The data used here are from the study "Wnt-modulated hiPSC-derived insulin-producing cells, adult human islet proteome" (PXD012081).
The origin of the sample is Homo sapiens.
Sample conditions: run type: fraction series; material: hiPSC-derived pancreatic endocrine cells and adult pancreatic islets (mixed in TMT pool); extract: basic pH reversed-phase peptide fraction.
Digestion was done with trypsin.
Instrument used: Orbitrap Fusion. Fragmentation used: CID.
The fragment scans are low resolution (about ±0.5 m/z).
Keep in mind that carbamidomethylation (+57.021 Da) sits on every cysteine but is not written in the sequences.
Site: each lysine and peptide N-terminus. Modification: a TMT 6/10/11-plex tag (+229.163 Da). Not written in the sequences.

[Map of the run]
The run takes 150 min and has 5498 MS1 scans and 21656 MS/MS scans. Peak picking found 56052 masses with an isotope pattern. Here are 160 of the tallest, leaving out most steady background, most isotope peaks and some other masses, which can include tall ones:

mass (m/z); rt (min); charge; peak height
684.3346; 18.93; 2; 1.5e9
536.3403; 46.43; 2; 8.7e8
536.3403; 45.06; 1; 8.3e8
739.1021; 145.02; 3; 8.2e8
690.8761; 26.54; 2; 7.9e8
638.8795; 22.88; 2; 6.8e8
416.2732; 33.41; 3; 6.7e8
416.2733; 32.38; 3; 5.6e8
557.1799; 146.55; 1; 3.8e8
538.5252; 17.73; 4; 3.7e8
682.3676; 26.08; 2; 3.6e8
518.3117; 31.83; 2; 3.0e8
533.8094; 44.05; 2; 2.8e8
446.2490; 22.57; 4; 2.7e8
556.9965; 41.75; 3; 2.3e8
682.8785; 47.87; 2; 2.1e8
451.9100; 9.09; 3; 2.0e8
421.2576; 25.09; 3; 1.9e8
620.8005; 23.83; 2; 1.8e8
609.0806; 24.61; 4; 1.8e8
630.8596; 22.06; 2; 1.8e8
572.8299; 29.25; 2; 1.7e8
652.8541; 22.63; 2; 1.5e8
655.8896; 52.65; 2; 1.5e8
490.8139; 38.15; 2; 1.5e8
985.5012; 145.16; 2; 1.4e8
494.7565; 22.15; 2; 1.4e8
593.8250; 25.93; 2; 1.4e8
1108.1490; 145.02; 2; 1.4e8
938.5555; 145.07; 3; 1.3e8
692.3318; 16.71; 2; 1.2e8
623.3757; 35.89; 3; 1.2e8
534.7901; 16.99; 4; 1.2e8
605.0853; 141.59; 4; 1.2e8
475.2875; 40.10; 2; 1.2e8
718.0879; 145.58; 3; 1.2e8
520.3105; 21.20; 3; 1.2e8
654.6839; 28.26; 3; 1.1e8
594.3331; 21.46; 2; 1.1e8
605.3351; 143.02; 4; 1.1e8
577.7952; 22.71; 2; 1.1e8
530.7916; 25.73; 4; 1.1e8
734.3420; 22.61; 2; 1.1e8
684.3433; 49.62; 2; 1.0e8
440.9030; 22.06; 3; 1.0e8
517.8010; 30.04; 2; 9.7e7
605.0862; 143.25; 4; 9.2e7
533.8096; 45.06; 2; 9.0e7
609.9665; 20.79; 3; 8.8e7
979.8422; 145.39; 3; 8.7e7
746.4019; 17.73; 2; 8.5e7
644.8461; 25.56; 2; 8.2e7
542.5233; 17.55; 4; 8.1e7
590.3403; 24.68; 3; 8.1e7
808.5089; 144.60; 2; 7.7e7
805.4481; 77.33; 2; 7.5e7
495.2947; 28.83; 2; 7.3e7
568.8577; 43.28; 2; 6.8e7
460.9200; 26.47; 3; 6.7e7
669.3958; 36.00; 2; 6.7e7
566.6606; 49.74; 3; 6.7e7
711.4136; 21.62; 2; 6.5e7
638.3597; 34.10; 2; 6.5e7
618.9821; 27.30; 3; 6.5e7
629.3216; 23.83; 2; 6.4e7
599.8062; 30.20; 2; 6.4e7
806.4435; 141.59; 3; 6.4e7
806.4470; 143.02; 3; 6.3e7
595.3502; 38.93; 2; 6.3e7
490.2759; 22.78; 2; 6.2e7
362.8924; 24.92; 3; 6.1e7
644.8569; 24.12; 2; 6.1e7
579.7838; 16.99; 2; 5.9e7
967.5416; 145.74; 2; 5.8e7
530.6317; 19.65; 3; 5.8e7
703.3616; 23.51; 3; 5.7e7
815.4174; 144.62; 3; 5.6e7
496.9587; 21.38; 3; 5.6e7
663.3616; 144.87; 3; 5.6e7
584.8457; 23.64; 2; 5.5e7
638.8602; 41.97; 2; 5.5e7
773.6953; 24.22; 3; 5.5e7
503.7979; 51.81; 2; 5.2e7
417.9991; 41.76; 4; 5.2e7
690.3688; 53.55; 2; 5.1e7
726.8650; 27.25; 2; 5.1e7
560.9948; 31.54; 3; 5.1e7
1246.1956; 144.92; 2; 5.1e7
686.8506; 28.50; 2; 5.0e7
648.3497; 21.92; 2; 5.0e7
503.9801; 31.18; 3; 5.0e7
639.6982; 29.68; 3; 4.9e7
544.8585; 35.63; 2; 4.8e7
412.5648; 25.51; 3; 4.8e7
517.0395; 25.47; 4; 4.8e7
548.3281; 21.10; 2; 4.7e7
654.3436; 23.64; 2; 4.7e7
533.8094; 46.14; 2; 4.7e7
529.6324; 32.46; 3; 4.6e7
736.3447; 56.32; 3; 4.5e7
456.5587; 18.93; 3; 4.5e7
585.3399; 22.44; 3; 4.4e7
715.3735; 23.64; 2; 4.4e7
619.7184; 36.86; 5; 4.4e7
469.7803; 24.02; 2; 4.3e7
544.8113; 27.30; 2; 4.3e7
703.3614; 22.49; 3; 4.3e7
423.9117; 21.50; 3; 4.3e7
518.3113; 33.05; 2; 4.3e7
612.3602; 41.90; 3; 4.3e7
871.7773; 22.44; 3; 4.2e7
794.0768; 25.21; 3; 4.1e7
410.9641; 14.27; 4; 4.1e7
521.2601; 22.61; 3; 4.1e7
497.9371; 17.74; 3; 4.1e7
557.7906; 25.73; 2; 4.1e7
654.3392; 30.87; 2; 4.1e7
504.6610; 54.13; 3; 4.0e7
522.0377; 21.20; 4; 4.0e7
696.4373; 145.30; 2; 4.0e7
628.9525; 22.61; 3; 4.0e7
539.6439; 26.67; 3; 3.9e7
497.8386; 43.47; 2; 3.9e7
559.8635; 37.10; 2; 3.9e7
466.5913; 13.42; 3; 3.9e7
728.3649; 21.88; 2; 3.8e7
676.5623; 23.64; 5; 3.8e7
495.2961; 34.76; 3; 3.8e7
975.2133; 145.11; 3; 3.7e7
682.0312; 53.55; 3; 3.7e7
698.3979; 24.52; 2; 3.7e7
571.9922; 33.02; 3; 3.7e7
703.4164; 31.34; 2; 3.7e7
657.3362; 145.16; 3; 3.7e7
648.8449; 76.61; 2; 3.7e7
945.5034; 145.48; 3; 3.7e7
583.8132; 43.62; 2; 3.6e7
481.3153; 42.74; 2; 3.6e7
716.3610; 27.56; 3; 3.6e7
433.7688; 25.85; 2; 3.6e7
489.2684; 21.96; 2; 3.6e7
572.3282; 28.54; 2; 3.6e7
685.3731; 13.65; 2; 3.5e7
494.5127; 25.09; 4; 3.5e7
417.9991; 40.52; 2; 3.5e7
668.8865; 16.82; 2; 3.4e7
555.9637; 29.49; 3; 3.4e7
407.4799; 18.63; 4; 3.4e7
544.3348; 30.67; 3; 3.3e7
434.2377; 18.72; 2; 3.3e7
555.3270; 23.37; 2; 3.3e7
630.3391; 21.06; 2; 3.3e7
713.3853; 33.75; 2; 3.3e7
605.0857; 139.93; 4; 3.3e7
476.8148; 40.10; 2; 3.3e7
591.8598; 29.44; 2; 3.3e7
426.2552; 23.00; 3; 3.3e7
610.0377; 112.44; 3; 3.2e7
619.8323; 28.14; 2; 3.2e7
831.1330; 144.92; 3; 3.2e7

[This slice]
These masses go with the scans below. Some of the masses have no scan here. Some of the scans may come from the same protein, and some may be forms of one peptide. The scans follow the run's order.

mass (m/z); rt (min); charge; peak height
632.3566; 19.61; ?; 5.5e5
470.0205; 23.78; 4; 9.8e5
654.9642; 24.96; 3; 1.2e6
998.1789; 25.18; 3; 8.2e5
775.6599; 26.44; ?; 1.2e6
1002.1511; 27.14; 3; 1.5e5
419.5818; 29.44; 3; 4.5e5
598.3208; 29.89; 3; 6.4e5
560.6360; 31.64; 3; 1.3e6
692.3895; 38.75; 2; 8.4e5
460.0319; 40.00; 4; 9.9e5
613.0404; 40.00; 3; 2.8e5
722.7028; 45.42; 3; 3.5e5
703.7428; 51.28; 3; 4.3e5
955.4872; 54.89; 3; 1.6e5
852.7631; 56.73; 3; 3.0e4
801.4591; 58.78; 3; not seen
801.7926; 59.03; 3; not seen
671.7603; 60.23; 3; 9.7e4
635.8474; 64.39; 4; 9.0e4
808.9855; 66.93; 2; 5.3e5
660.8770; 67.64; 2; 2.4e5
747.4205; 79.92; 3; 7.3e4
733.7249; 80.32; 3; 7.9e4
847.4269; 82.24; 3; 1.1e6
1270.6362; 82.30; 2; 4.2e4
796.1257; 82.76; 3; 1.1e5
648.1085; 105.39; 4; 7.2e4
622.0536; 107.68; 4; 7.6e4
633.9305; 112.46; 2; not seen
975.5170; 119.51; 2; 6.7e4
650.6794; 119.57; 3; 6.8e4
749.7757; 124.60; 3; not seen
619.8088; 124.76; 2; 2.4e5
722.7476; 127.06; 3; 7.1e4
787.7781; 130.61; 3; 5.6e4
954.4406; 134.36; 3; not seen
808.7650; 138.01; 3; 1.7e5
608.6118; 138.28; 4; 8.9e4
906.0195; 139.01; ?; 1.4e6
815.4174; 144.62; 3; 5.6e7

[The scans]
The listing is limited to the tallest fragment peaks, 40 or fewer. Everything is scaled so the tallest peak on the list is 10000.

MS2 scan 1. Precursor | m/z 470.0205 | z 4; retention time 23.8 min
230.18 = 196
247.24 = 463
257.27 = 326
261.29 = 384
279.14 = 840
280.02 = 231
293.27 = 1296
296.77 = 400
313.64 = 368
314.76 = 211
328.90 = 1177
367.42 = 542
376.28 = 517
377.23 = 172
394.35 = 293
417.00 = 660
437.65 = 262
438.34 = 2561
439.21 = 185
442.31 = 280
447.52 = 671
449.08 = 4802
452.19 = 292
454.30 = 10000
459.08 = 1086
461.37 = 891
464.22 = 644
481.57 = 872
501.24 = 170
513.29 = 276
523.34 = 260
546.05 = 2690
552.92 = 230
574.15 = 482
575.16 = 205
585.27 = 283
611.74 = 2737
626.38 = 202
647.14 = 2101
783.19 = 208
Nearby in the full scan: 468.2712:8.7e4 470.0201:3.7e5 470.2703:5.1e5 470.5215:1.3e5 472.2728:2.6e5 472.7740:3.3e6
Ranking:
- M[+15.9949]AHAMEEVKK: 99%
Protein: KH domain-containing, RNA-binding, signal transduction-associated protein 1 (KHDRBS1, Q07666)
Assigned peaks:
- 611.74: y6++
- 546.05: y5++
- 647.14: y7++
- 293.27: b3++
- 328.90: b4++
- 459.08: b6++
- 481.57: y4++
- 376.28: y1
- 394.35: b5++
- 585.27: b3
- 523.34: b7++

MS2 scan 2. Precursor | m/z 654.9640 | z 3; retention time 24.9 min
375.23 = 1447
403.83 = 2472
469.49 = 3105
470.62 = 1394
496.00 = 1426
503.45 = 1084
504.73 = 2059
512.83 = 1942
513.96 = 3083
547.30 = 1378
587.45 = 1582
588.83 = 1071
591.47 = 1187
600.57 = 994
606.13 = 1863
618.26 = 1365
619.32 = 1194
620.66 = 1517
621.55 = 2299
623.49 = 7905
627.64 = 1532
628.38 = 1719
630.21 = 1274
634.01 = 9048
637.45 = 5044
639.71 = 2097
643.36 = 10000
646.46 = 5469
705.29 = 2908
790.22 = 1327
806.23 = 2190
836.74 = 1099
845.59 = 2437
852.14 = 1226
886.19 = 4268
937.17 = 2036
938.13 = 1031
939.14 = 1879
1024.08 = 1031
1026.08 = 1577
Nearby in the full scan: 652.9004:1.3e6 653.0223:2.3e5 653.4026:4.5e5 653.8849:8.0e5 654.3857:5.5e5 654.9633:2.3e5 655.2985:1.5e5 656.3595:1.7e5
Ranking:
- SINDM[+15.9949]MSSM[+15.9949]SDQTVR: 70%
- SINDMM[+15.9949]SSM[+15.9949]SDQTVR: 25%
The site of the modification is ambiguous.
Protein: Dedicator of cytokinesis protein 1 (DOCK1, Q14185)
Assigned peaks for the first candidate:
- 513.96: y9++
- 705.29: y6
- 845.59: b13++
- 806.23: b5
- 937.17: b6
- 512.83: b7++
- 939.14: y8
- 1026.08: y9
- 620.66: b9-H2O++
- 375.23: y3
- 547.30: b8-H2O++
- 618.26: y5
- 852.14: y7
- 938.13: b6 isotope

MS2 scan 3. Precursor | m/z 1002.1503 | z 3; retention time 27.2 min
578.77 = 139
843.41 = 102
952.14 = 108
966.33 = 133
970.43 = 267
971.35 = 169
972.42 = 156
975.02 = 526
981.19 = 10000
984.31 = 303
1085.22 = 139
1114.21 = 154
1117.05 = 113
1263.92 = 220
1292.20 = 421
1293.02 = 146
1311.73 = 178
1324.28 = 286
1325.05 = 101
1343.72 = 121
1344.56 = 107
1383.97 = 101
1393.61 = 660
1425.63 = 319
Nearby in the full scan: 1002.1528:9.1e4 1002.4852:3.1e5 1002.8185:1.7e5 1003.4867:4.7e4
Ranking: no peptide assigned

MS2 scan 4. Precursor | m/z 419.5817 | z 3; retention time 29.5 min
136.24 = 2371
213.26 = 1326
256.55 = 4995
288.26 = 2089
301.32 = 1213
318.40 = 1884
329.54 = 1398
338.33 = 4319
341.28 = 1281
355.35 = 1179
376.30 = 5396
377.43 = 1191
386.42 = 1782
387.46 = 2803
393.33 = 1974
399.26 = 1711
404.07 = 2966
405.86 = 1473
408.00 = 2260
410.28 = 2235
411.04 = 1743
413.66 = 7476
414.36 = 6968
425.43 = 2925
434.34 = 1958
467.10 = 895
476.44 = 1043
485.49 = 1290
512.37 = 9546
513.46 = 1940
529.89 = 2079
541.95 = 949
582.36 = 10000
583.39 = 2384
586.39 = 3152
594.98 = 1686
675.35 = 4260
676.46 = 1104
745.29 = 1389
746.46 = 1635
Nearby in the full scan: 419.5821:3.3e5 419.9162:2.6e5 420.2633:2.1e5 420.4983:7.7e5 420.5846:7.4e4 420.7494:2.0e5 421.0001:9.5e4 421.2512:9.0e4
Ranking:
- AIPAYSHLR: 99%
Protein: Protocadherin Fat 1 (FAT1, Q14517)
Assigned peaks:
- 582.36: b4
- 512.37: y4
- 413.66: precursor-H2O+++
- 414.36: b2
- 256.55: y4++
- 338.33: y5++
- 675.35: y5
- 425.43: y3
- 583.39: b4 isotope
- 136.24: imm Y
- 408.00: b6-H2O++
- 288.26: y2
- 513.46: y4 isotope
- 386.42: a2
- 746.46: y6
- 213.26: y3++
- 485.49: b7++
- 301.32: b1
- 676.46: y5 isotope
- 476.44: b7-H2O++
- 541.95: b8++

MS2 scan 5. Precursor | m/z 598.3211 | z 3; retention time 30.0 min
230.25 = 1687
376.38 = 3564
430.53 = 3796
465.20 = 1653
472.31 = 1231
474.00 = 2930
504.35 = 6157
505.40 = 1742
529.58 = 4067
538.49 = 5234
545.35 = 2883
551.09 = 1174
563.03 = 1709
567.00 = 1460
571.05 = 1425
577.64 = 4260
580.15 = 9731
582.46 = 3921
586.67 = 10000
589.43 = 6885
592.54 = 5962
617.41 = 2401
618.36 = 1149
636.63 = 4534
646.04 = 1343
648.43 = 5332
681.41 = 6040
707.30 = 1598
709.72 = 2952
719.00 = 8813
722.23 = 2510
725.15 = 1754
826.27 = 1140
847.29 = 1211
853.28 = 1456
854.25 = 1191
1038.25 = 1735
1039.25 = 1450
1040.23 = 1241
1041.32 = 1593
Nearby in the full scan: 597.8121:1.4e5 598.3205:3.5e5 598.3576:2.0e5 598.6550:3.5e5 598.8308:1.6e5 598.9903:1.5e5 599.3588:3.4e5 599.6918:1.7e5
Ranking:
- DYVDHSETLQK: 99%
Protein: Transcription termination factor 3, mitochondrial (MTERF3, Q96E29)
Assigned peaks:
- 504.35: y2
- 592.54: precursor-H2O+++
- 538.49: b7++
- 430.53: b5++
- 376.38: y1
- 709.72: b10++
- 474.00: b6++
- 722.23: b4
- 617.41: y3
- 725.15: y10++
- 505.40: y2 isotope
- 847.29: y5
- 618.36: y3 isotope

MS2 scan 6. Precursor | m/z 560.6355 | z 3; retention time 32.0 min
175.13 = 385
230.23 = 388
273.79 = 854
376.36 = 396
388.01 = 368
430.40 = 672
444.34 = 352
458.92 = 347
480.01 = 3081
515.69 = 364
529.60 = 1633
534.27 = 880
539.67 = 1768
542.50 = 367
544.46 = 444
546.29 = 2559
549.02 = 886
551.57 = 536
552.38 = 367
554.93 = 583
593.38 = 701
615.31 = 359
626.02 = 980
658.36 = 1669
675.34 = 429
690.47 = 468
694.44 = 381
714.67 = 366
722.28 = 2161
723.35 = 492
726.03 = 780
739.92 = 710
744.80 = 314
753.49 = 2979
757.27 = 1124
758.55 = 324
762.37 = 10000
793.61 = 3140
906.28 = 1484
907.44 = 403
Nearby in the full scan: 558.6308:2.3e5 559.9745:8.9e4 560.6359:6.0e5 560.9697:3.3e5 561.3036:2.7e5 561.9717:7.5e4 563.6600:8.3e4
Ranking:
- AQ[+0.9840]YEALVETNRR: 98%
Assigned peaks:
- 793.61: b5
- 480.01: y8++
- 753.49: b11++
- 546.29: y4
- 722.28: b4
- 658.36: y5-NH3
- 906.28: b6
- 626.02: y10++
- 273.79: y4++
- 593.38: b3
- 430.40: b2
- 723.35: b4 isotope
- 690.47: y11++
- 544.46: y9++
- 907.44: b6 isotope
- 175.13: y1
- 444.34: y7++

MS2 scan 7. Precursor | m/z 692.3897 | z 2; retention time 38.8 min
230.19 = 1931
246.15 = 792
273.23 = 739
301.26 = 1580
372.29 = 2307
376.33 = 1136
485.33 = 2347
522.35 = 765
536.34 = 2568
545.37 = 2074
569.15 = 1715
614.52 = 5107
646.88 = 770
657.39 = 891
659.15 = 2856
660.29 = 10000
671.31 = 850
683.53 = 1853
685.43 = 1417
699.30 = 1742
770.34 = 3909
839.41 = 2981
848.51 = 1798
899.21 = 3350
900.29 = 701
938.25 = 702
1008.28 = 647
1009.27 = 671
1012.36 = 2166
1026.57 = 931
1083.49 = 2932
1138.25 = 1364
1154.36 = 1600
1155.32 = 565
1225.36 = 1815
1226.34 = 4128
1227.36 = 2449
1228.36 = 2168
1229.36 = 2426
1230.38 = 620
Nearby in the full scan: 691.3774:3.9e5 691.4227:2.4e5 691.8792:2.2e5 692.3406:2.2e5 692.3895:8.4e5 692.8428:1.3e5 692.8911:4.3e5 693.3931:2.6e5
Ranking:
- AALEAYCK: 99%
Protein: Anaphase-promoting complex subunit 2 (ANAPC2, Q9UJX6)
Assigned peaks:
- 614.52: b4
- 770.34: y4
- 899.21: y5
- 1083.49: y7
- 536.34: y2
- 485.33: b3
- 372.29: b2
- 1012.36: y6
- 683.53: precursor-H2O++
- 848.51: b6
- 699.30: y3
- 301.26: b1
- 685.43: b5
- 376.33: y1
- 657.39: a5
- 273.23: a1
- 900.29: y5 isotope
- 1008.28: b7

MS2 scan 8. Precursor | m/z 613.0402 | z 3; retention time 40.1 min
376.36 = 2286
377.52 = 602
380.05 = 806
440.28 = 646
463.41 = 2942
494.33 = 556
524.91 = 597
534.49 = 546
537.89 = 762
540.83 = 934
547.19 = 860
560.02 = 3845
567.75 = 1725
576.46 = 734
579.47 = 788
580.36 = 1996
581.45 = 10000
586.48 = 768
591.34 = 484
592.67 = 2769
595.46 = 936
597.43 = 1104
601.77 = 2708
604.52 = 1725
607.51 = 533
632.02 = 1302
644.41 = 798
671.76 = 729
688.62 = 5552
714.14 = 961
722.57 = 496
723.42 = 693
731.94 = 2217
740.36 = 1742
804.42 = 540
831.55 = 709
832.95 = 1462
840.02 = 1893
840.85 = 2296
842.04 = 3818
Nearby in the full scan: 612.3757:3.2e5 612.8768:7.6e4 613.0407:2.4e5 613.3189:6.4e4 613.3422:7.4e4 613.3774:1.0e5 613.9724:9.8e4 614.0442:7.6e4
Ranking:
- EHALAQAELLKR: 99%
Protein: Secretory carrier-associated membrane protein 1 (SCAMP1, O15126)
Assigned peaks:
- 376.36: b5++
- 740.36: y11++ or y4-H2O
- 380.05: y4++
- 579.47: y8++
- 671.76: y10++
- 440.28: b6++

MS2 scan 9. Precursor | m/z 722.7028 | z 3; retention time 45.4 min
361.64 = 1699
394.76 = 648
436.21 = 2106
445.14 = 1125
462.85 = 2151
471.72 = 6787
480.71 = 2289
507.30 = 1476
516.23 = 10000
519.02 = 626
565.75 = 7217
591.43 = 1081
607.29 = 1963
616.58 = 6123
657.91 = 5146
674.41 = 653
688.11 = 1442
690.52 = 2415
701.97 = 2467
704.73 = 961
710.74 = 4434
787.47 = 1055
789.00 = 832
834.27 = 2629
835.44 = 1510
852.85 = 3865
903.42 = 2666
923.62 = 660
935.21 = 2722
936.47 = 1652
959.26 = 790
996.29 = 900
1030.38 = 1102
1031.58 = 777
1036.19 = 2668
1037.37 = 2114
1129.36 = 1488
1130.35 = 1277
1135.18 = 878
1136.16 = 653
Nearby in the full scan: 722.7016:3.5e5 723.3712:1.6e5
Ranking:
- GSSGVGLTAAVTTDQETGER isolated at M+1: 90%
Protein: DNA replication licensing factor MCM3 (MCM3, P25205)
Assigned peaks:
- 516.23: b10++
- 565.75: b11++
- 852.85: y17++
- 935.21: y8
- 1036.19: y9
- 903.42: b17++
- 834.27: y7
- 1037.37: y9 isotope
- 835.44: y7 isotope
- 1129.36: b11
- 1130.35: b11 isotope
- 1030.38: b10
- 996.29: b19++
- 1135.18: y10
- 959.26: b9
- 674.41: b6
- 1136.16: y10 isotope
- 519.02: y9++

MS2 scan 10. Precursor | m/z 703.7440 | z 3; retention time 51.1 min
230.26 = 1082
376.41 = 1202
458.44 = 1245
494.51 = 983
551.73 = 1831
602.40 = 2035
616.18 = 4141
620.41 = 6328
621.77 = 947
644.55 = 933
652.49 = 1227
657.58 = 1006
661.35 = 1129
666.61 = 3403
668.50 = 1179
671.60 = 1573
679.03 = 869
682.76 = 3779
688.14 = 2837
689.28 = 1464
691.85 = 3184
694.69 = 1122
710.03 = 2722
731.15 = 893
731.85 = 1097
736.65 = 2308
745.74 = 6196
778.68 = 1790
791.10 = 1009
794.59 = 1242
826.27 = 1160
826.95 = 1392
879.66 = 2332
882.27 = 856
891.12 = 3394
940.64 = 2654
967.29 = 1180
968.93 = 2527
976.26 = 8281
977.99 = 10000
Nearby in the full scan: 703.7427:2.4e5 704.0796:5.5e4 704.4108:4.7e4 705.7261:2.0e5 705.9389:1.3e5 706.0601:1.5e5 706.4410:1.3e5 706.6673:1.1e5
Ranking:
- VEATKNETSAPFK: 99%
Protein: Bifunctional glutamate/proline--tRNA ligase (EPRS1, P07814)
Assigned peaks:
- 620.41: y3
- 745.74: b10++
- 616.18: b7++
- 666.61: b8++
- 891.12: y12++
- 691.85: y4
- 710.03: b9++
- 879.66: y6
- 736.65: b10-H2O++
- 602.40: a4 or y3-H2O
- 551.73: b6++ or y11+++
- 778.68: y5
- 826.95: y11++
- 458.44: b2
- 376.41: y1
- 791.10: y10++
- 657.58: b8-H2O++
- 882.27: y12-H2O++

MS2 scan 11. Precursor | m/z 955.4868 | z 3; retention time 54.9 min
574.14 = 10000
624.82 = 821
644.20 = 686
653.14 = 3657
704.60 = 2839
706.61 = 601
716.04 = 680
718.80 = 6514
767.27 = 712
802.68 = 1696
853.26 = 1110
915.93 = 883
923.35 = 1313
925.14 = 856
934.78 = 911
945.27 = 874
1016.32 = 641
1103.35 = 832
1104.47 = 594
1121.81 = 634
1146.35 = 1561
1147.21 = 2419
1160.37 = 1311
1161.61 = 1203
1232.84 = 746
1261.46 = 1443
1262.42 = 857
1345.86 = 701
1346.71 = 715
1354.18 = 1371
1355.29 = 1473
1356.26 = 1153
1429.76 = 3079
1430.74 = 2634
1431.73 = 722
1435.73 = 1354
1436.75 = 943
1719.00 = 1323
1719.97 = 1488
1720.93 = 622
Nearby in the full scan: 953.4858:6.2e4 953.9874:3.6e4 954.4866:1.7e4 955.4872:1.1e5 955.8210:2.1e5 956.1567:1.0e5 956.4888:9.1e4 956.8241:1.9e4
Ranking:
- NNDKTDTGMPATGSAGTQEELLR: 99%
Protein: [F-actin]-monooxygenase MICAL1 (MICAL1, Q8TDZ2)
Assigned peaks:
- 574.14: b6++
- 718.80: b9++
- 653.14: b8++
- 1429.76: y14
- 1430.74: y14 isotope
- 802.68: b11++
- 1146.35: b6 or y20++
- 1261.46: y12
- 1435.73: b9
- 1160.37: y11
- 853.26: b12++
- 1436.75: b9 isotope
- 915.93: b14-H2O++
- 945.27: y8
- 1262.42: y12 isotope
- 925.14: b14++
- 1103.35: y10 or b18++
- 624.82: b7++
- 1232.84: b20++
- 767.27: b10++
- 1345.86: b22++
- 1016.32: y9

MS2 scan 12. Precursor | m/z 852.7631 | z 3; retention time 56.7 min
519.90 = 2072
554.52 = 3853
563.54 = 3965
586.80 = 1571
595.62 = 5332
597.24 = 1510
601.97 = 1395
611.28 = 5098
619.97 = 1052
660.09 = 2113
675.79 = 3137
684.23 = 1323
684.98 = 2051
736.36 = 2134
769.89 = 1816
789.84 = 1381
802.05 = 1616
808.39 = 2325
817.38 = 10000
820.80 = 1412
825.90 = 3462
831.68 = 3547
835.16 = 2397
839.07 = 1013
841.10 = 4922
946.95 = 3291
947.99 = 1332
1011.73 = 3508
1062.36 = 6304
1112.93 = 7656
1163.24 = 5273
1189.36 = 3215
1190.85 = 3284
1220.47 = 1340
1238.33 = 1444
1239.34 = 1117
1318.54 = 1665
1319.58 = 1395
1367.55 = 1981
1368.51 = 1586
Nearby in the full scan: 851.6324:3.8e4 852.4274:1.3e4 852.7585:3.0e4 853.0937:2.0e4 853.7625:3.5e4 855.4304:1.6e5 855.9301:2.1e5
Ranking:
- DGVM[+15.9949]EM[+15.9949]NSIEPAKETTTNV: 90%
Protein: Solute carrier family 2, facilitated glucose transporter member 3 (SLC2A3, P11169)
Assigned peaks:
- 817.38: y13++
- 1112.93: b16++
- 1062.36: b15++
- 595.62: y9++
- 1163.24: b17++
- 1011.73: b14++
- 946.95: b13++
- 1189.36: y9
- 660.09: y10++
- 519.90: b7++
- 1367.55: b10
- 1318.54: y10
- 1368.51: b10 isotope
- 1238.33: b9
- 1319.58: y10 isotope
- 1220.47: b9-H2O or b18++
- 684.23: b10++
- 1239.34: b9 isotope
- 619.97: b9++

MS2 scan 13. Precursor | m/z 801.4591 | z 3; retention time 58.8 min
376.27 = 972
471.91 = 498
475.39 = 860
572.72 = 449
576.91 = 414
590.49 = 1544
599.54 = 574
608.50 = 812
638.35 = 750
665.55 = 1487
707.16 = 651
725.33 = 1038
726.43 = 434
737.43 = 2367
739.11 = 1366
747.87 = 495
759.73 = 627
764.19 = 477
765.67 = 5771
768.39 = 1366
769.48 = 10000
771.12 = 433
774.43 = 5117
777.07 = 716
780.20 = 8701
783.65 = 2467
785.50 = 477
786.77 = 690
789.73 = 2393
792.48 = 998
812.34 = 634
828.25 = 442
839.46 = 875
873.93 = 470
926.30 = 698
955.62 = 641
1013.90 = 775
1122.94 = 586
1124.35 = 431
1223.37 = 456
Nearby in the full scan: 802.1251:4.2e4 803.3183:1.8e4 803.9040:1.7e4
Ranking:
- KLIETTANM[+15.9949]NSSYVK: 99%
Protein: Transcriptional regulator ATRX (ATRX, P46100)
Assigned peaks:
- 665.55: b8++
- 739.11: b9++
- 725.33: y4
- 376.27: y1
- 839.46: b11++
- 475.39: y2
- 608.50: b7++
- 1013.90: b14++
- 638.35: y3
- 926.30: y6
- 955.62: b13-H2O++
- 812.34: y5
- 471.91: b4++
- 785.50: a3
- 873.93: b12-H2O++
- 572.72: b6++
- 726.43: y4 isotope

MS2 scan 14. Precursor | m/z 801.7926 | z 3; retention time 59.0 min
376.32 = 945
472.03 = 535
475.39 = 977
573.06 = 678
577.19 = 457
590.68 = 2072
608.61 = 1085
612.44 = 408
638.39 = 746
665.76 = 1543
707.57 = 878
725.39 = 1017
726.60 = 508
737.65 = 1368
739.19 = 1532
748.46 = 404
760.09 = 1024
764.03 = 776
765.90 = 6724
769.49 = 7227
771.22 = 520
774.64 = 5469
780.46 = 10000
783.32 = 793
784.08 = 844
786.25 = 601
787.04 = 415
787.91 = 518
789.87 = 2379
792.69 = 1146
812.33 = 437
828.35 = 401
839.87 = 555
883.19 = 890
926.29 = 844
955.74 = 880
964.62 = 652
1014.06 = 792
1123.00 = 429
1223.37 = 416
Ranking:
- KLIETTANM[+15.9949]NSSYVK isolated at M+1: 99%
Protein: Transcriptional regulator ATRX (ATRX, P46100)
Assigned peaks:
- 665.76: b8++
- 739.19: b9++
- 608.61: b7++
- 725.39: y4
- 475.39: y2
- 376.32: y1
- 883.19: b12++
- 955.74: b13-H2O++
- 926.29: y6
- 1014.06: b14++
- 638.39: y3
- 573.06: b6++
- 964.62: b13++
- 472.03: b4++
- 812.33: y5

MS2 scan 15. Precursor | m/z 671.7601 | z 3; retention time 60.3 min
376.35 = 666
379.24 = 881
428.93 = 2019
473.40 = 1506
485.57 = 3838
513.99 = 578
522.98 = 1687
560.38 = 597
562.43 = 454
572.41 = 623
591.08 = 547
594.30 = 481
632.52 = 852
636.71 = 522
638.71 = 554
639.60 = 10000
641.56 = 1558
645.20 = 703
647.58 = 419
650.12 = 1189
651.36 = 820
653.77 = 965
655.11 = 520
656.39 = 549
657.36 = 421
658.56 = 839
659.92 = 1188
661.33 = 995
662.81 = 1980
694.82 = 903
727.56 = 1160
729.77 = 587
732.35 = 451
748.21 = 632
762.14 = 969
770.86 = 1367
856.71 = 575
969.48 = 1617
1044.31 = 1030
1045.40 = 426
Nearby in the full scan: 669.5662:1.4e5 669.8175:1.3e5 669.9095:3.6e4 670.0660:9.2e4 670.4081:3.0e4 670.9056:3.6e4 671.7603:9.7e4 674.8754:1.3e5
Ranking:
- KAVVLPGGTATSPK: 99%
Protein: Zinc finger protein 687 (ZNF687, Q8N1G0)
Assigned peaks:
- 485.57: b5++
- 428.93: b4++
- 522.98: y9++
- 969.48: b5
- 641.56: b9++
- 473.40: y2
- 770.86: b12++
- 727.56: b11++
- 661.33: y4
- 762.14: b12-H2O++
- 379.24: b3++
- 632.52: b9-H2O++
- 658.56: b2
- 376.35: y1
- 560.38: y3
- 856.71: b4
- 591.08: b8++
- 562.43: b7++
- 732.35: y5

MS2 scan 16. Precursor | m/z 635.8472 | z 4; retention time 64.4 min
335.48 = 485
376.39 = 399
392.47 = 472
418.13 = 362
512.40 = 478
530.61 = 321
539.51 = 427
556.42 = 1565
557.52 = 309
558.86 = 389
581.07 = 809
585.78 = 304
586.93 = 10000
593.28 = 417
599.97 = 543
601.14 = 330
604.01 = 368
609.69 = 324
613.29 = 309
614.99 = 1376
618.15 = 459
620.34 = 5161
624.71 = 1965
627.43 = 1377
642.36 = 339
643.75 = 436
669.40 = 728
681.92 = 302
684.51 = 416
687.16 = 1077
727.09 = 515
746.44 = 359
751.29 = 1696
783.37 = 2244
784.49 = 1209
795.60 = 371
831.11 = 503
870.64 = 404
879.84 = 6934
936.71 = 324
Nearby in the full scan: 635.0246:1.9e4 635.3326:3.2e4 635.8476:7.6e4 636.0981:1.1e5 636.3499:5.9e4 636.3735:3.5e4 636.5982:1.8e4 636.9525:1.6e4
Ranking:
- TPQLNPCQSDGNKPTVGIR: 99%
Protein: Mediator of RNA polymerase II transcription subunit 12 (MED12, Q93074)
Assigned peaks:
- 586.93: y14+++
- 879.84: y14++
- 783.37: b5
- 624.71: y15+++
- 751.29: y12++
- 556.42: b3
- 784.49: b5 isotope
- 687.16: y11++
- 669.40: b4
- 831.11: y13++
- 642.36: y6
- 936.71: y15++
- 585.78: y9++

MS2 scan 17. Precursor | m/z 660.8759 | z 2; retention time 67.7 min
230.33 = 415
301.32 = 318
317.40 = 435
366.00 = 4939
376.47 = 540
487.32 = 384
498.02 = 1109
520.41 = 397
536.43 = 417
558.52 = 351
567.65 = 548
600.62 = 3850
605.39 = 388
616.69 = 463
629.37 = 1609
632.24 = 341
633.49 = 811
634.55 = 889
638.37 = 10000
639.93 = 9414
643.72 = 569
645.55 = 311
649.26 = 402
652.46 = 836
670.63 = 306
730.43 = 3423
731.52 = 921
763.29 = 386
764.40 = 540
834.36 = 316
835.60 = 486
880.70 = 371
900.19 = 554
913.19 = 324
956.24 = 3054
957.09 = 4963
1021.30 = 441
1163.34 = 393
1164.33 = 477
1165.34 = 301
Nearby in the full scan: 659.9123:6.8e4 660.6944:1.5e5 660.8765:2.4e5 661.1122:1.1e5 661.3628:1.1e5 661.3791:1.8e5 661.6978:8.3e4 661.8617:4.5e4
Ranking:
- AWAGWGSK: 90%
Protein: GPI ethanolamine phosphate transferase 3, catalytic subunit (PIGO, Q8TEQ8)
Assigned peaks:
- 376.47: y1
- 520.41: y3
- 763.29: y5
- 487.32: b2
- 558.52: b3
- 301.32: b1
- 834.36: y6

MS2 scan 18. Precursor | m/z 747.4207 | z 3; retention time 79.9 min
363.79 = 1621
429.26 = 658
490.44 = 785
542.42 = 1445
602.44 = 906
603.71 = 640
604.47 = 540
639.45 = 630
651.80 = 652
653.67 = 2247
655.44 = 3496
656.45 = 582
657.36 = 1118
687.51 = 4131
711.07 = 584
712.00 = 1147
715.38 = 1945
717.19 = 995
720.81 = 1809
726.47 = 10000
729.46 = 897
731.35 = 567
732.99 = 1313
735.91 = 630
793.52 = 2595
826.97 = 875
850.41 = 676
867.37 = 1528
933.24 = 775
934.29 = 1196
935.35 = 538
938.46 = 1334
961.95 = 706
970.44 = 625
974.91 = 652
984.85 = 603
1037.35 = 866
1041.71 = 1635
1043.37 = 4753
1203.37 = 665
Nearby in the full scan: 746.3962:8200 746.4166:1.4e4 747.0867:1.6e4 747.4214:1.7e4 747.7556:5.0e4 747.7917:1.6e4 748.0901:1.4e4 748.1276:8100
Ranking:
- AQLLPDAVCTSEPKPR: 99%
Protein: A disintegrin and metalloproteinase with thrombospondin motifs 16 (ADAMTS16, Q8TE57)
Assigned peaks:
- 726.47: y4
- 1043.37: y7
- 687.51: y10++
- 655.44: b4
- 793.52: y12++
- 363.79: y4++
- 867.37: b6
- 542.42: b3
- 938.46: b7
- 602.44: y8++
- 1037.35: b8
- 1203.37: y8
- 429.26: b2
- 651.80: y9++
- 735.91: y11-H2O++
- 970.44: y15++
- 984.85: b14++
- 656.45: b4 isotope

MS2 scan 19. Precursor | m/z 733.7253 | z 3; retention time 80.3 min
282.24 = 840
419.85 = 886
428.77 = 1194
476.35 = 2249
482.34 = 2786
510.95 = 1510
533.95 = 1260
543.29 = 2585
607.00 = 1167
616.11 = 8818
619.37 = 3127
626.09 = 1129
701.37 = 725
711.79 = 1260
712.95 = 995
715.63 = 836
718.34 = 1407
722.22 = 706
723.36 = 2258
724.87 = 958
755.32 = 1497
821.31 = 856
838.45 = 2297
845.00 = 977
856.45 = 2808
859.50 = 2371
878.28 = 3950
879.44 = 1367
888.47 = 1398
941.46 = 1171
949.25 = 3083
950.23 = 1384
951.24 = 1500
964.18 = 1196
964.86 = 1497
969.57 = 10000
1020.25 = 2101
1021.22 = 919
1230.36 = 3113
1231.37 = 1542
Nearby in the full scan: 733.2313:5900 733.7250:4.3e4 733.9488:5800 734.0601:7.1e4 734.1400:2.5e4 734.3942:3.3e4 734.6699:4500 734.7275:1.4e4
Ranking:
- SPEPDTLPLAAGSDHPLPR: 99%
Protein: F-box/LRR-repeat protein 19 (FBXL19, Q6PCT2)
Assigned peaks:
- 969.57: b7
- 616.11: y12++
- 878.28: y8
- 619.37: y5
- 1230.36: y12
- 949.25: y9
- 856.45: b6
- 482.34: y4
- 543.29: b3
- 859.50: b15++
- 838.45: b6-H2O
- 723.36: y14++
- 1231.37: y12 isotope
- 510.95: y10++
- 755.32: b5
- 964.86: b17++
- 950.23: y9 isotope
- 879.44: y8 isotope
- 533.95: b8++
- 607.00: y12-H2O++
- 626.09: b10++
- 821.31: y7

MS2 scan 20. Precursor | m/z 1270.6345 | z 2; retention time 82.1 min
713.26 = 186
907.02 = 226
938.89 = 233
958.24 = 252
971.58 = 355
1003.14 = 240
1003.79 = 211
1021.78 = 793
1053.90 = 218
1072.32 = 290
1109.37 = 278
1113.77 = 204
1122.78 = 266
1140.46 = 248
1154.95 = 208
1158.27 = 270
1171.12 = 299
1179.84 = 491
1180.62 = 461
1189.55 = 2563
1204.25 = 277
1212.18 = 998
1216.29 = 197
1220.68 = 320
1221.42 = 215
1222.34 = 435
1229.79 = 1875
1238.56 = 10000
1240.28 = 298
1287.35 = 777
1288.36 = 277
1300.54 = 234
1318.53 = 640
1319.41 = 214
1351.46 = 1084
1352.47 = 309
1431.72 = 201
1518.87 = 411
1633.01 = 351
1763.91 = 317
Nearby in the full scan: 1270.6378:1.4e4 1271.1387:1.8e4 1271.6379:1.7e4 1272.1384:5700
Against scan 12, the neutral mass is about 16.01 Da lighter. The peaks in common include that scan's y9 and y10. Shifted by that mass: scan 12's b9 to 1222.34, b10 to 1351.46.
Ranking:
- DGVM[+15.9949]EMNSIEPAKETTTNV: 85%
- DGVMEM[+15.9949]NSIEPAKETTTNV: 15%
The site of the modification is ambiguous.
Protein: Solute carrier family 2, facilitated glucose transporter member 3 (SLC2A3, P11169)
Assigned peaks for the first candidate:
- 1189.55: y9
- 1351.46: b10
- 1212.18: b18++
- 1318.53: y10
- 1222.34: b9
- 1518.87: y12
- 1763.91: y14
- 1352.47: b10 isotope
- 1109.37: b8
- 1300.54: y10-H2O
- 1319.41: y10 isotope
- 1431.72: y11

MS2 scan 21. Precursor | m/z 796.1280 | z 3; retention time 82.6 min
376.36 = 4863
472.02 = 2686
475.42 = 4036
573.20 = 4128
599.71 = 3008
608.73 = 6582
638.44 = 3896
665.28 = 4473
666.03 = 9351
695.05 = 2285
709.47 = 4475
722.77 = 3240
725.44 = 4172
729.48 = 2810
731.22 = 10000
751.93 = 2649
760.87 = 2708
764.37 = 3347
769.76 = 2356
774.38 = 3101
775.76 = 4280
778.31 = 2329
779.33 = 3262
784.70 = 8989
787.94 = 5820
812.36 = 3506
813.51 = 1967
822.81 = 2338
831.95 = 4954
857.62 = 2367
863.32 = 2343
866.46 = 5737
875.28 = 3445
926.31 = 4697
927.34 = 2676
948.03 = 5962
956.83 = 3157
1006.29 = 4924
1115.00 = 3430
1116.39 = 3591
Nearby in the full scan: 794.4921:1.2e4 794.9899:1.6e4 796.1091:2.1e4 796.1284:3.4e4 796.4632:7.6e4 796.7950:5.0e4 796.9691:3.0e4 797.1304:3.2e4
Against scan 13, the neutral mass is about 15.99 Da lighter. Recurring here: scan 13's b7++, b8++, y1, y2, y3, y4, y5 and y6. Shifted by that mass, divided by the ion's charge: that scan's b9++ to 731.22, b11++ to 831.95, b14++ to 1006.29.
Ranking:
- KLIETTANMNSSYVK: 99%
Protein: Transcriptional regulator ATRX (ATRX, P46100)
Assigned peaks:
- 731.22: b9++
- 608.73: b7++
- 831.95: b11++
- 1006.29: b14++
- 376.36: y1
- 926.31: y6
- 665.28: b8++
- 725.44: y4
- 573.20: b6++
- 475.42: y2
- 638.44: y3
- 812.36: y5
- 875.28: b12++
- 722.77: y11++
- 956.83: b13++
- 472.02: b4++
- 927.34: y6 isotope
- 778.31: y12-H2O++

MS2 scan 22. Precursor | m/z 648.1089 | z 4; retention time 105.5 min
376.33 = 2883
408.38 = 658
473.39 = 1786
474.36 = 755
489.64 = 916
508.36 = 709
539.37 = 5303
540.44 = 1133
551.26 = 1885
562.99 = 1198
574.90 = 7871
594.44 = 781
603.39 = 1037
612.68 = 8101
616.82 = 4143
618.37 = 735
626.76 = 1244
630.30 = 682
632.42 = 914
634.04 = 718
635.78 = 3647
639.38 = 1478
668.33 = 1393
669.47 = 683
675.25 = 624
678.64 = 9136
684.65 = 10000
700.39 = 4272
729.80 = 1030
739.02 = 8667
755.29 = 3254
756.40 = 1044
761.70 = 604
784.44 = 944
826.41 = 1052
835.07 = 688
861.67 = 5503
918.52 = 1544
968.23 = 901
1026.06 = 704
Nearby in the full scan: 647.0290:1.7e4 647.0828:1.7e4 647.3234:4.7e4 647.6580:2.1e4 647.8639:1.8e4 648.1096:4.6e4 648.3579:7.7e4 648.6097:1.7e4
Ranking:
- RLEHVIFPGAGDEAISEYK: 99%
Protein: Dedicator of cytokinesis protein 1 (DOCK1, Q14185)
Assigned peaks:
- 684.65: b17+++ or y11++
- 739.02: b18+++
- 612.68: b15+++
- 574.90: b14+++
- 861.67: b14++
- 539.37: y2
- 755.29: y4
- 376.33: y1
- 551.26: b13+++
- 668.33: y3
- 562.99: b7++
- 540.44: y2 isotope
- 826.41: b13++
- 756.40: y4 isotope
- 489.64: b6++
- 1026.06: b17++
- 669.47: y3 isotope
- 675.25: b10++
- 761.70: b12++

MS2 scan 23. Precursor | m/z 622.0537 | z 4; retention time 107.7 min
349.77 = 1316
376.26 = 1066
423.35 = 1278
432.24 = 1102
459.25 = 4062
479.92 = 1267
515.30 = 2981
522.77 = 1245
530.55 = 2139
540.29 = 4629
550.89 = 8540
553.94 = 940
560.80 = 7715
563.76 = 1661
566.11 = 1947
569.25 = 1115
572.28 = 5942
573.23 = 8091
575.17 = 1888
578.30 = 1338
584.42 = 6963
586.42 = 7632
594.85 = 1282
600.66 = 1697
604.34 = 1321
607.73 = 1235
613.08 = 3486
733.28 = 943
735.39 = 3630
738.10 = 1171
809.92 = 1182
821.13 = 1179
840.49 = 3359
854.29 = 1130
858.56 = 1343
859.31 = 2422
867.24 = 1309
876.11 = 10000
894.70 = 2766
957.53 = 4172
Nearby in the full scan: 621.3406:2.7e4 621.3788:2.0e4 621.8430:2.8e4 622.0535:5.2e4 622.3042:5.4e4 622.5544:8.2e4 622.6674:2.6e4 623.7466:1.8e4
Ranking:
- SDHEFLFHYCNAYLNAVR: 99%
Protein: Steryl-sulfatase (STS, P08842)
Assigned peaks:
- 876.11: b12++
- 560.80: b11+++
- 584.42: b12+++
- 572.28: y5
- 957.53: b13++
- 459.25: y4
- 735.39: y6
- 840.49: b11++
- 894.70: y14++
- 349.77: b4++
- 423.35: b5++
- 479.92: b6++
- 522.77: b10+++
- 821.13: y13++
- 738.10: b16+++
- 569.25: b3
- 432.24: b2

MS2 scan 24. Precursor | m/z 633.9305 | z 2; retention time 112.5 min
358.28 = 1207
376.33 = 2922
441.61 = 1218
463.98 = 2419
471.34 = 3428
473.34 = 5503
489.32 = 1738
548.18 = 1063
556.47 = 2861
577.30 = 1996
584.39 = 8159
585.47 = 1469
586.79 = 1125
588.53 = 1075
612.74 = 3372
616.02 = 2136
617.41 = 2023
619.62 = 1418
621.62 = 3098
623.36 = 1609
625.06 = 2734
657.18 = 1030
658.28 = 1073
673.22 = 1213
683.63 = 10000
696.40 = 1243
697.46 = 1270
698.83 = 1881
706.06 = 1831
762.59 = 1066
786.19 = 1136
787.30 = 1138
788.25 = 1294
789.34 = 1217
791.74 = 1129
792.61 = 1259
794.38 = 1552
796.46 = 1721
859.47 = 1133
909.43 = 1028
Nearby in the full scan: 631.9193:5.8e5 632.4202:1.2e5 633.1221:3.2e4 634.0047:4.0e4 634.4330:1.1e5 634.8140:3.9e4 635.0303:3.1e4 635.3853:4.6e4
Ranking:
- QLLPLPK: 85%
- QLLPIPK: 10%
The I/L forms fit the peaks equally well.
Protein: Mediator of RNA polymerase II transcription subunit 12 (MED12, Q93074) (or a close relative)
Assigned peaks for the first candidate:
- 683.63: y4
- 584.39: b3
- 473.34: y2
- 471.34: b2
- 376.33: y1
- 556.47: a3
- 625.06: precursor-H2O++
- 796.46: y5
- 585.47: b3 isotope
- 358.28: b1

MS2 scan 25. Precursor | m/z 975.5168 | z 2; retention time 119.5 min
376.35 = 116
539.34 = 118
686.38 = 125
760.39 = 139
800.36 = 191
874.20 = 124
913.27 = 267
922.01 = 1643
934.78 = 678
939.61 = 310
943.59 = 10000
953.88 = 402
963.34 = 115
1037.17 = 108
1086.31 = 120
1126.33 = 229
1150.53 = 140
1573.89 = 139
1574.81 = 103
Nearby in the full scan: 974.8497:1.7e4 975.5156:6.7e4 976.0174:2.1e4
Ranking:
- M[+15.9949]SCTVNVLNFYK: 90%
Protein: Dedicator of cytokinesis protein 1 (DOCK1, Q14185) (or a close relative)
Assigned peaks:
- 913.27: y5
- 1126.33: y7
- 800.36: y4
- 1150.53: b8
- 686.38: y3
- 539.34: y2
- 376.35: y1

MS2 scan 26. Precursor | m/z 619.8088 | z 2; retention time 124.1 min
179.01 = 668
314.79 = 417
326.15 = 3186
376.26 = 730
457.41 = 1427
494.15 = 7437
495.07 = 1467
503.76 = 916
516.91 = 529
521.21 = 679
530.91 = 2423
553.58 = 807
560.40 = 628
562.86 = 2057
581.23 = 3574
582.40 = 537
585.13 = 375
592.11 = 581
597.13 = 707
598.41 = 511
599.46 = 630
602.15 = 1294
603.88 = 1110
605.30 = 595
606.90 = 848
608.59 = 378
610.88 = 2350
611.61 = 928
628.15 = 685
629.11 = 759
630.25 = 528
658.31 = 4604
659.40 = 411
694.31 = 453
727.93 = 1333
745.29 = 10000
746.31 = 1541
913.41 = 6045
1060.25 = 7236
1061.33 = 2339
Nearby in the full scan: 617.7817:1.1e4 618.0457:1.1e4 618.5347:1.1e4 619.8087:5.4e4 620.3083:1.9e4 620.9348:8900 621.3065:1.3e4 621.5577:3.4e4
Ranking:
- EWISPAFC: 99%
Protein: Carboxypeptidase B (CPB1, P15086) (or a close relative)
Assigned peaks:
- 745.29: b4
- 494.15: y4
- 913.41: b6
- 658.31: b3
- 581.23: y5
- 326.15: y2
- 610.88: precursor-H2O++
- 746.31: b4 isotope
- 495.07: y4 isotope
- 611.61: precursor-NH3++
- 179.01: y1
- 582.40: y5 isotope
- 694.31: y6
- 659.40: b3 isotope

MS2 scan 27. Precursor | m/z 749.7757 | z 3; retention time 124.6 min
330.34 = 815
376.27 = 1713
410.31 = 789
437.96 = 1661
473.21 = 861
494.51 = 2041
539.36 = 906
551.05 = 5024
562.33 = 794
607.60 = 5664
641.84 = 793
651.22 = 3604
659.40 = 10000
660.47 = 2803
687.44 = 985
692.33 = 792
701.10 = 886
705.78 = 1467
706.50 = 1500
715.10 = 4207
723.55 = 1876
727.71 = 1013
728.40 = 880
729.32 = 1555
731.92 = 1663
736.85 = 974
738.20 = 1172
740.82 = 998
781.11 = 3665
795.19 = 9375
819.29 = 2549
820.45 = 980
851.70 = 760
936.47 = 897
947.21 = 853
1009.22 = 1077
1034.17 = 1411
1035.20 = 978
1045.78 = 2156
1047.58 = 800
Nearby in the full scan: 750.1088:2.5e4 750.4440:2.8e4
Ranking:
- SKAELLLSQCPWK: 99%
Protein: Pre-mRNA-processing factor 40 homolog B (PRPF40B, Q6NWY9)
Assigned peaks:
- 659.40: y3
- 795.19: b10++
- 607.60: b7++
- 551.05: b6++
- 715.10: b9++
- 651.22: b8++
- 660.47: y3 isotope
- 819.29: y4
- 494.51: b5++
- 376.27: y1
- 437.96: b4++
- 687.44: y9++
- 820.45: y4 isotope
- 936.47: b12++
- 728.40: b3-NH3
- 947.21: y5
- 330.34: y3++
- 562.33: y2
- 641.84: b8-H2O++
- 410.31: y4++

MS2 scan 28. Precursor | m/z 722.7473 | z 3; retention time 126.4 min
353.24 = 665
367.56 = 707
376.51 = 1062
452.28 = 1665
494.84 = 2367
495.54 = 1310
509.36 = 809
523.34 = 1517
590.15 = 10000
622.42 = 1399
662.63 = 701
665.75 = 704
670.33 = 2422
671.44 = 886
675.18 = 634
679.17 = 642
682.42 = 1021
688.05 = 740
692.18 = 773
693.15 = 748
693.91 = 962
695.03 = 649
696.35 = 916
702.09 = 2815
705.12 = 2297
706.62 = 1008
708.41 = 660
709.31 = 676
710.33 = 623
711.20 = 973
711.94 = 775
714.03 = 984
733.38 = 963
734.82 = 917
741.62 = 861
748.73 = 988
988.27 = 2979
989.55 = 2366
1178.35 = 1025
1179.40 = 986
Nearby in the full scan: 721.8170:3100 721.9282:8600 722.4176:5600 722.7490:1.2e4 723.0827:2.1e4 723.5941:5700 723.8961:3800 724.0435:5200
Ranking:
- ETPLPPSNLPASPLM[+15.9949]K: 90%
Protein: E3 ubiquitin-protein ligase TRIM13 (TRIM13, O60858)
Assigned peaks:
- 590.15: b9++
- 988.27: y7
- 670.33: b4
- 494.84: y7++
- 523.34: y2
- 748.73: y12++
- 733.38: y4
- 671.44: b4 isotope
- 708.41: b12-H2O++

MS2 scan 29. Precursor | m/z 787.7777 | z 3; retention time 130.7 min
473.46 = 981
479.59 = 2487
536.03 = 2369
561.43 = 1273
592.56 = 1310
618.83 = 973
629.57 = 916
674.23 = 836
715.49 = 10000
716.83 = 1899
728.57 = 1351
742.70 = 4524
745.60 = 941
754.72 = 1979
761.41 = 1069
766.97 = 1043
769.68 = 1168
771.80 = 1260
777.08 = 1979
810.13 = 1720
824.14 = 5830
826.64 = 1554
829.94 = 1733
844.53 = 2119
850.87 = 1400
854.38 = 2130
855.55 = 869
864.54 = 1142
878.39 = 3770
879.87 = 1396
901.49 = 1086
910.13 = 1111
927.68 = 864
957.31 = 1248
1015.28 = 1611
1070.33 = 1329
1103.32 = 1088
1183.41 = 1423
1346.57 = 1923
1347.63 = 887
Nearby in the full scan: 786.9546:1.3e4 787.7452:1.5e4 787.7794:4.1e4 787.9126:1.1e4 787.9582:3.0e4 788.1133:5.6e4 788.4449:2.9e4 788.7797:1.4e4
Ranking:
- GEAAASQLILYHYPELK: 99%
Protein: ATP synthase mitochondrial F1 complex assembly factor 1 (ATPAF1, Q5TC12)
Assigned peaks:
- 715.49: y4
- 824.14: b13++
- 742.70: b12++
- 878.39: y5
- 479.59: b8++
- 536.03: b9++
- 1346.57: b11
- 1015.28: y6
- 1183.41: b10
- 1070.33: b9
- 592.56: b10++
- 957.31: b8
- 1347.63: b11 isotope
- 674.23: b11++

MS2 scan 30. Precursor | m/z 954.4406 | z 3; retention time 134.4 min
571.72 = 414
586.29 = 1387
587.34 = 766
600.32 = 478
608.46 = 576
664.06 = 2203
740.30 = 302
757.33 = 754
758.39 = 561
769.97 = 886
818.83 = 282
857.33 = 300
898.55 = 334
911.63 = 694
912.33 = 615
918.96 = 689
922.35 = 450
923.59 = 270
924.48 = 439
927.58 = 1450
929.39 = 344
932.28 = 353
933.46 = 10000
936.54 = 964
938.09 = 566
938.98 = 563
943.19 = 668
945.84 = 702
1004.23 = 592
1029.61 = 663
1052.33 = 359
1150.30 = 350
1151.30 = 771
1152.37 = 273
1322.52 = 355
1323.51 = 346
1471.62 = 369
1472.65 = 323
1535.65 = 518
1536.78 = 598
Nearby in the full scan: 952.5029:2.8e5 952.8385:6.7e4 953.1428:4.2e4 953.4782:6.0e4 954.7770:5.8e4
Ranking:
- LEFAQDAHGQPDVSAFDFTSM[+15.9949]M[+15.9949]R: 90%
Protein: [F-actin]-monooxygenase MICAL1 (MICAL1, Q8TDZ2)
Assigned peaks:
- 933.46: b6
- 664.06: b10++
- 769.97: b12++
- 1029.61: b17++
- 1536.78: y13 isotope
- 1004.23: b7
- 1535.65: y13
- 929.39: y16++
- 898.55: b15++

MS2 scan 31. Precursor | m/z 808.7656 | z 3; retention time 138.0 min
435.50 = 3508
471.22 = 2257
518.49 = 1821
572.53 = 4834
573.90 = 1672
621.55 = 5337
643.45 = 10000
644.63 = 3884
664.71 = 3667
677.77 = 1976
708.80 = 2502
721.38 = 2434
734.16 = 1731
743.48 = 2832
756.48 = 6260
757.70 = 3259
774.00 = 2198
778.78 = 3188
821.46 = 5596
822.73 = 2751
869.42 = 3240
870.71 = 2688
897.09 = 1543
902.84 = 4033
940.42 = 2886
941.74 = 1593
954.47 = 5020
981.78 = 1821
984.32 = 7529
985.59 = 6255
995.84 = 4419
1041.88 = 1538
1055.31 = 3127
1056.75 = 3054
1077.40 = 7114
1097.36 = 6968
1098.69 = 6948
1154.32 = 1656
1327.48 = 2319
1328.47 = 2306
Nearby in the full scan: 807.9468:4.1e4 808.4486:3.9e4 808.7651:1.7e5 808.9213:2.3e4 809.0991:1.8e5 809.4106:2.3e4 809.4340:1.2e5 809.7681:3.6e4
Ranking:
- IYN[+0.9840]SIYIGSQDALIAHYPR: 95%
Protein: Splicing factor 3B subunit 1 (SF3B1, O75533)
Assigned peaks:
- 643.45: y5
- 1077.40: b17++
- 756.48: y6
- 821.46: b5
- 621.55: b9++
- 572.53: y4
- 995.84: b16++
- 902.84: y16++
- 644.63: y5 isotope
- 664.71: y12++
- 435.50: y7++ or y3
- 869.42: y7
- 778.78: b12++
- 1055.31: y9
- 940.42: y8
- 721.38: y13++
- 1327.48: y12
- 1328.47: y12 isotope
- 471.22: y8++
- 734.16: b11-H2O++
- 1041.88: y18++

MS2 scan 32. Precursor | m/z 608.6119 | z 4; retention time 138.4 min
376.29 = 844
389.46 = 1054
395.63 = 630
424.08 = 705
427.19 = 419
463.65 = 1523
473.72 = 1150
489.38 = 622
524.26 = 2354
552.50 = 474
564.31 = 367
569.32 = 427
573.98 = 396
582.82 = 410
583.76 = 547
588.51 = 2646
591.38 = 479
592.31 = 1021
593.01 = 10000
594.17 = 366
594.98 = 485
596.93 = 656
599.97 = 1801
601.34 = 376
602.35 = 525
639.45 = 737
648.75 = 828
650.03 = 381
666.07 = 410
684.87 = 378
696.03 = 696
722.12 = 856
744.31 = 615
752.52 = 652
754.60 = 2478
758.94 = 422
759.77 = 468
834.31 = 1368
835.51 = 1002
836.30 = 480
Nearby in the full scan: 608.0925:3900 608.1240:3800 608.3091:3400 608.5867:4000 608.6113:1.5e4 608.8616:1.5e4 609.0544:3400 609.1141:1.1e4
Ranking:
- NLSTVM[+15.9949]DEIHTVLKK: 35%
- anything else: 65%
Protein: Cell division cycle and apoptosis regulator protein 1 (CCAR1, Q8IX12), if the peptide is right
Assigned peaks:
- 592.31: y6++
- 376.29: y1
- 648.75: y7++

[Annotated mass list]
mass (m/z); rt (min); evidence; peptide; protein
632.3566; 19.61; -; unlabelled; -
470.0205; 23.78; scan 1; M[+15.9949]AHAMEEVKK; KHDRBS1
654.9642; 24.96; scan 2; SINDM[+15.9949]MSSM[+15.9949]SDQTVR (site uncertain); DOCK1
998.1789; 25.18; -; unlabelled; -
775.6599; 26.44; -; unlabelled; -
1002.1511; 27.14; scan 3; unlabelled; -
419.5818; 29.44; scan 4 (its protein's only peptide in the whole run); AIPAYSHLR; FAT1 (rests on one peptide)
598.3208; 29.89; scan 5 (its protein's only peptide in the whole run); DYVDHSETLQK; MTERF3 (rests on one peptide)
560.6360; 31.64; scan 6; AQ[+0.9840]YEALVETNRR; -
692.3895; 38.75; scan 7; AALEAYCK; ANAPC2
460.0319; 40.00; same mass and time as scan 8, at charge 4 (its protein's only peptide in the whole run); EHALAQAELLKR; SCAMP1 (rests on one peptide)
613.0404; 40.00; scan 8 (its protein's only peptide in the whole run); EHALAQAELLKR; SCAMP1 (rests on one peptide)
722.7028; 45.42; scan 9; GSSGVGLTAAVTTDQETGER isolated at M+1; MCM3
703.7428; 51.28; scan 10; VEATKNETSAPFK; EPRS1
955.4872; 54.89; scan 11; NNDKTDTGMPATGSAGTQEELLR; MICAL1
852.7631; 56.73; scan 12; DGVM[+15.9949]EM[+15.9949]NSIEPAKETTTNV; SLC2A3
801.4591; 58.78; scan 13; KLIETTANM[+15.9949]NSSYVK; ATRX
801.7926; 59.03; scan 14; KLIETTANM[+15.9949]NSSYVK isolated at M+1; ATRX
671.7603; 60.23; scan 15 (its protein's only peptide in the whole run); KAVVLPGGTATSPK; ZNF687 (rests on one peptide)
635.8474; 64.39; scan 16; TPQLNPCQSDGNKPTVGIR; MED12
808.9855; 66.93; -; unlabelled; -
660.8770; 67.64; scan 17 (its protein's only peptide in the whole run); AWAGWGSK; PIGO (rests on one peptide)
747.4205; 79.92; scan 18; AQLLPDAVCTSEPKPR; ADAMTS16
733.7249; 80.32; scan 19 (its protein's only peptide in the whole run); SPEPDTLPLAAGSDHPLPR; FBXL19 (rests on one peptide)
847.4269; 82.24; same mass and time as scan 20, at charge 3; DGVM[+15.9949]EMNSIEPAKETTTNV (site uncertain); SLC2A3
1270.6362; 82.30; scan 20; DGVM[+15.9949]EMNSIEPAKETTTNV (site uncertain); SLC2A3
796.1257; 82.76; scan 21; KLIETTANMNSSYVK; ATRX
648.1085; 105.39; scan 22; RLEHVIFPGAGDEAISEYK; DOCK1
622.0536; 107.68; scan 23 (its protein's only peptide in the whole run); SDHEFLFHYCNAYLNAVR; STS (rests on one peptide)
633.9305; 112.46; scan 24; QLLPLPK; MED12 (or a close relative)
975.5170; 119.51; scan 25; M[+15.9949]SCTVNVLNFYK; DOCK1 (or a close relative)
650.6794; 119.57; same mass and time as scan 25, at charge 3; M[+15.9949]SCTVNVLNFYK; DOCK1 (or a close relative)
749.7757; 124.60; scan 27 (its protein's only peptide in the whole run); SKAELLLSQCPWK; PRPF40B (rests on one peptide)
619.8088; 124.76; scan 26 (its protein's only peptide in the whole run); EWISPAFC; CPB1 (or a close relative) (rests on one peptide)
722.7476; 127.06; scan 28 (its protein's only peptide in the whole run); ETPLPPSNLPASPLM[+15.9949]K; TRIM13 (rests on one peptide)
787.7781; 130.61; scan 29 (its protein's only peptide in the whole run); GEAAASQLILYHYPELK; ATPAF1 (rests on one peptide)
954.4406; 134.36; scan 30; LEFAQDAHGQPDVSAFDFTSM[+15.9949]M[+15.9949]R; MICAL1
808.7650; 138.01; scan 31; IYN[+0.9840]SIYIGSQDALIAHYPR; SF3B1
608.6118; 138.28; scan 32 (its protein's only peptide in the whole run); NLSTVM[+15.9949]DEIHTVLKK (only a guess); CCAR1, if the peptide is right (rests on one peptide)
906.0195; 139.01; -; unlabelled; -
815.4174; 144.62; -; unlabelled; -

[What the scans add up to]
- Scans 2, 22 and 25: 3 peptides of Dedicator of cytokinesis protein 1 (DOCK1, Q14185). These scans cover residues 461-479, 778-792 and 1197-1208 of its 1865 residues. 1 of the peptides could also come from a close relative.
- Scans 11 and 30: 2 peptides of [F-actin]-monooxygenase MICAL1 (MICAL1, Q8TDZ2). These scans cover residues 349-371 and 494-516 of its 1067 residues.
- Scans 16 and 24: 2 peptides of Mediator of RNA polymerase II transcription subunit 12 (MED12, Q93074). These scans cover residues 1182-1200 and 1637-1643 of its 2177 residues. 1 of the peptides could also come from a close relative.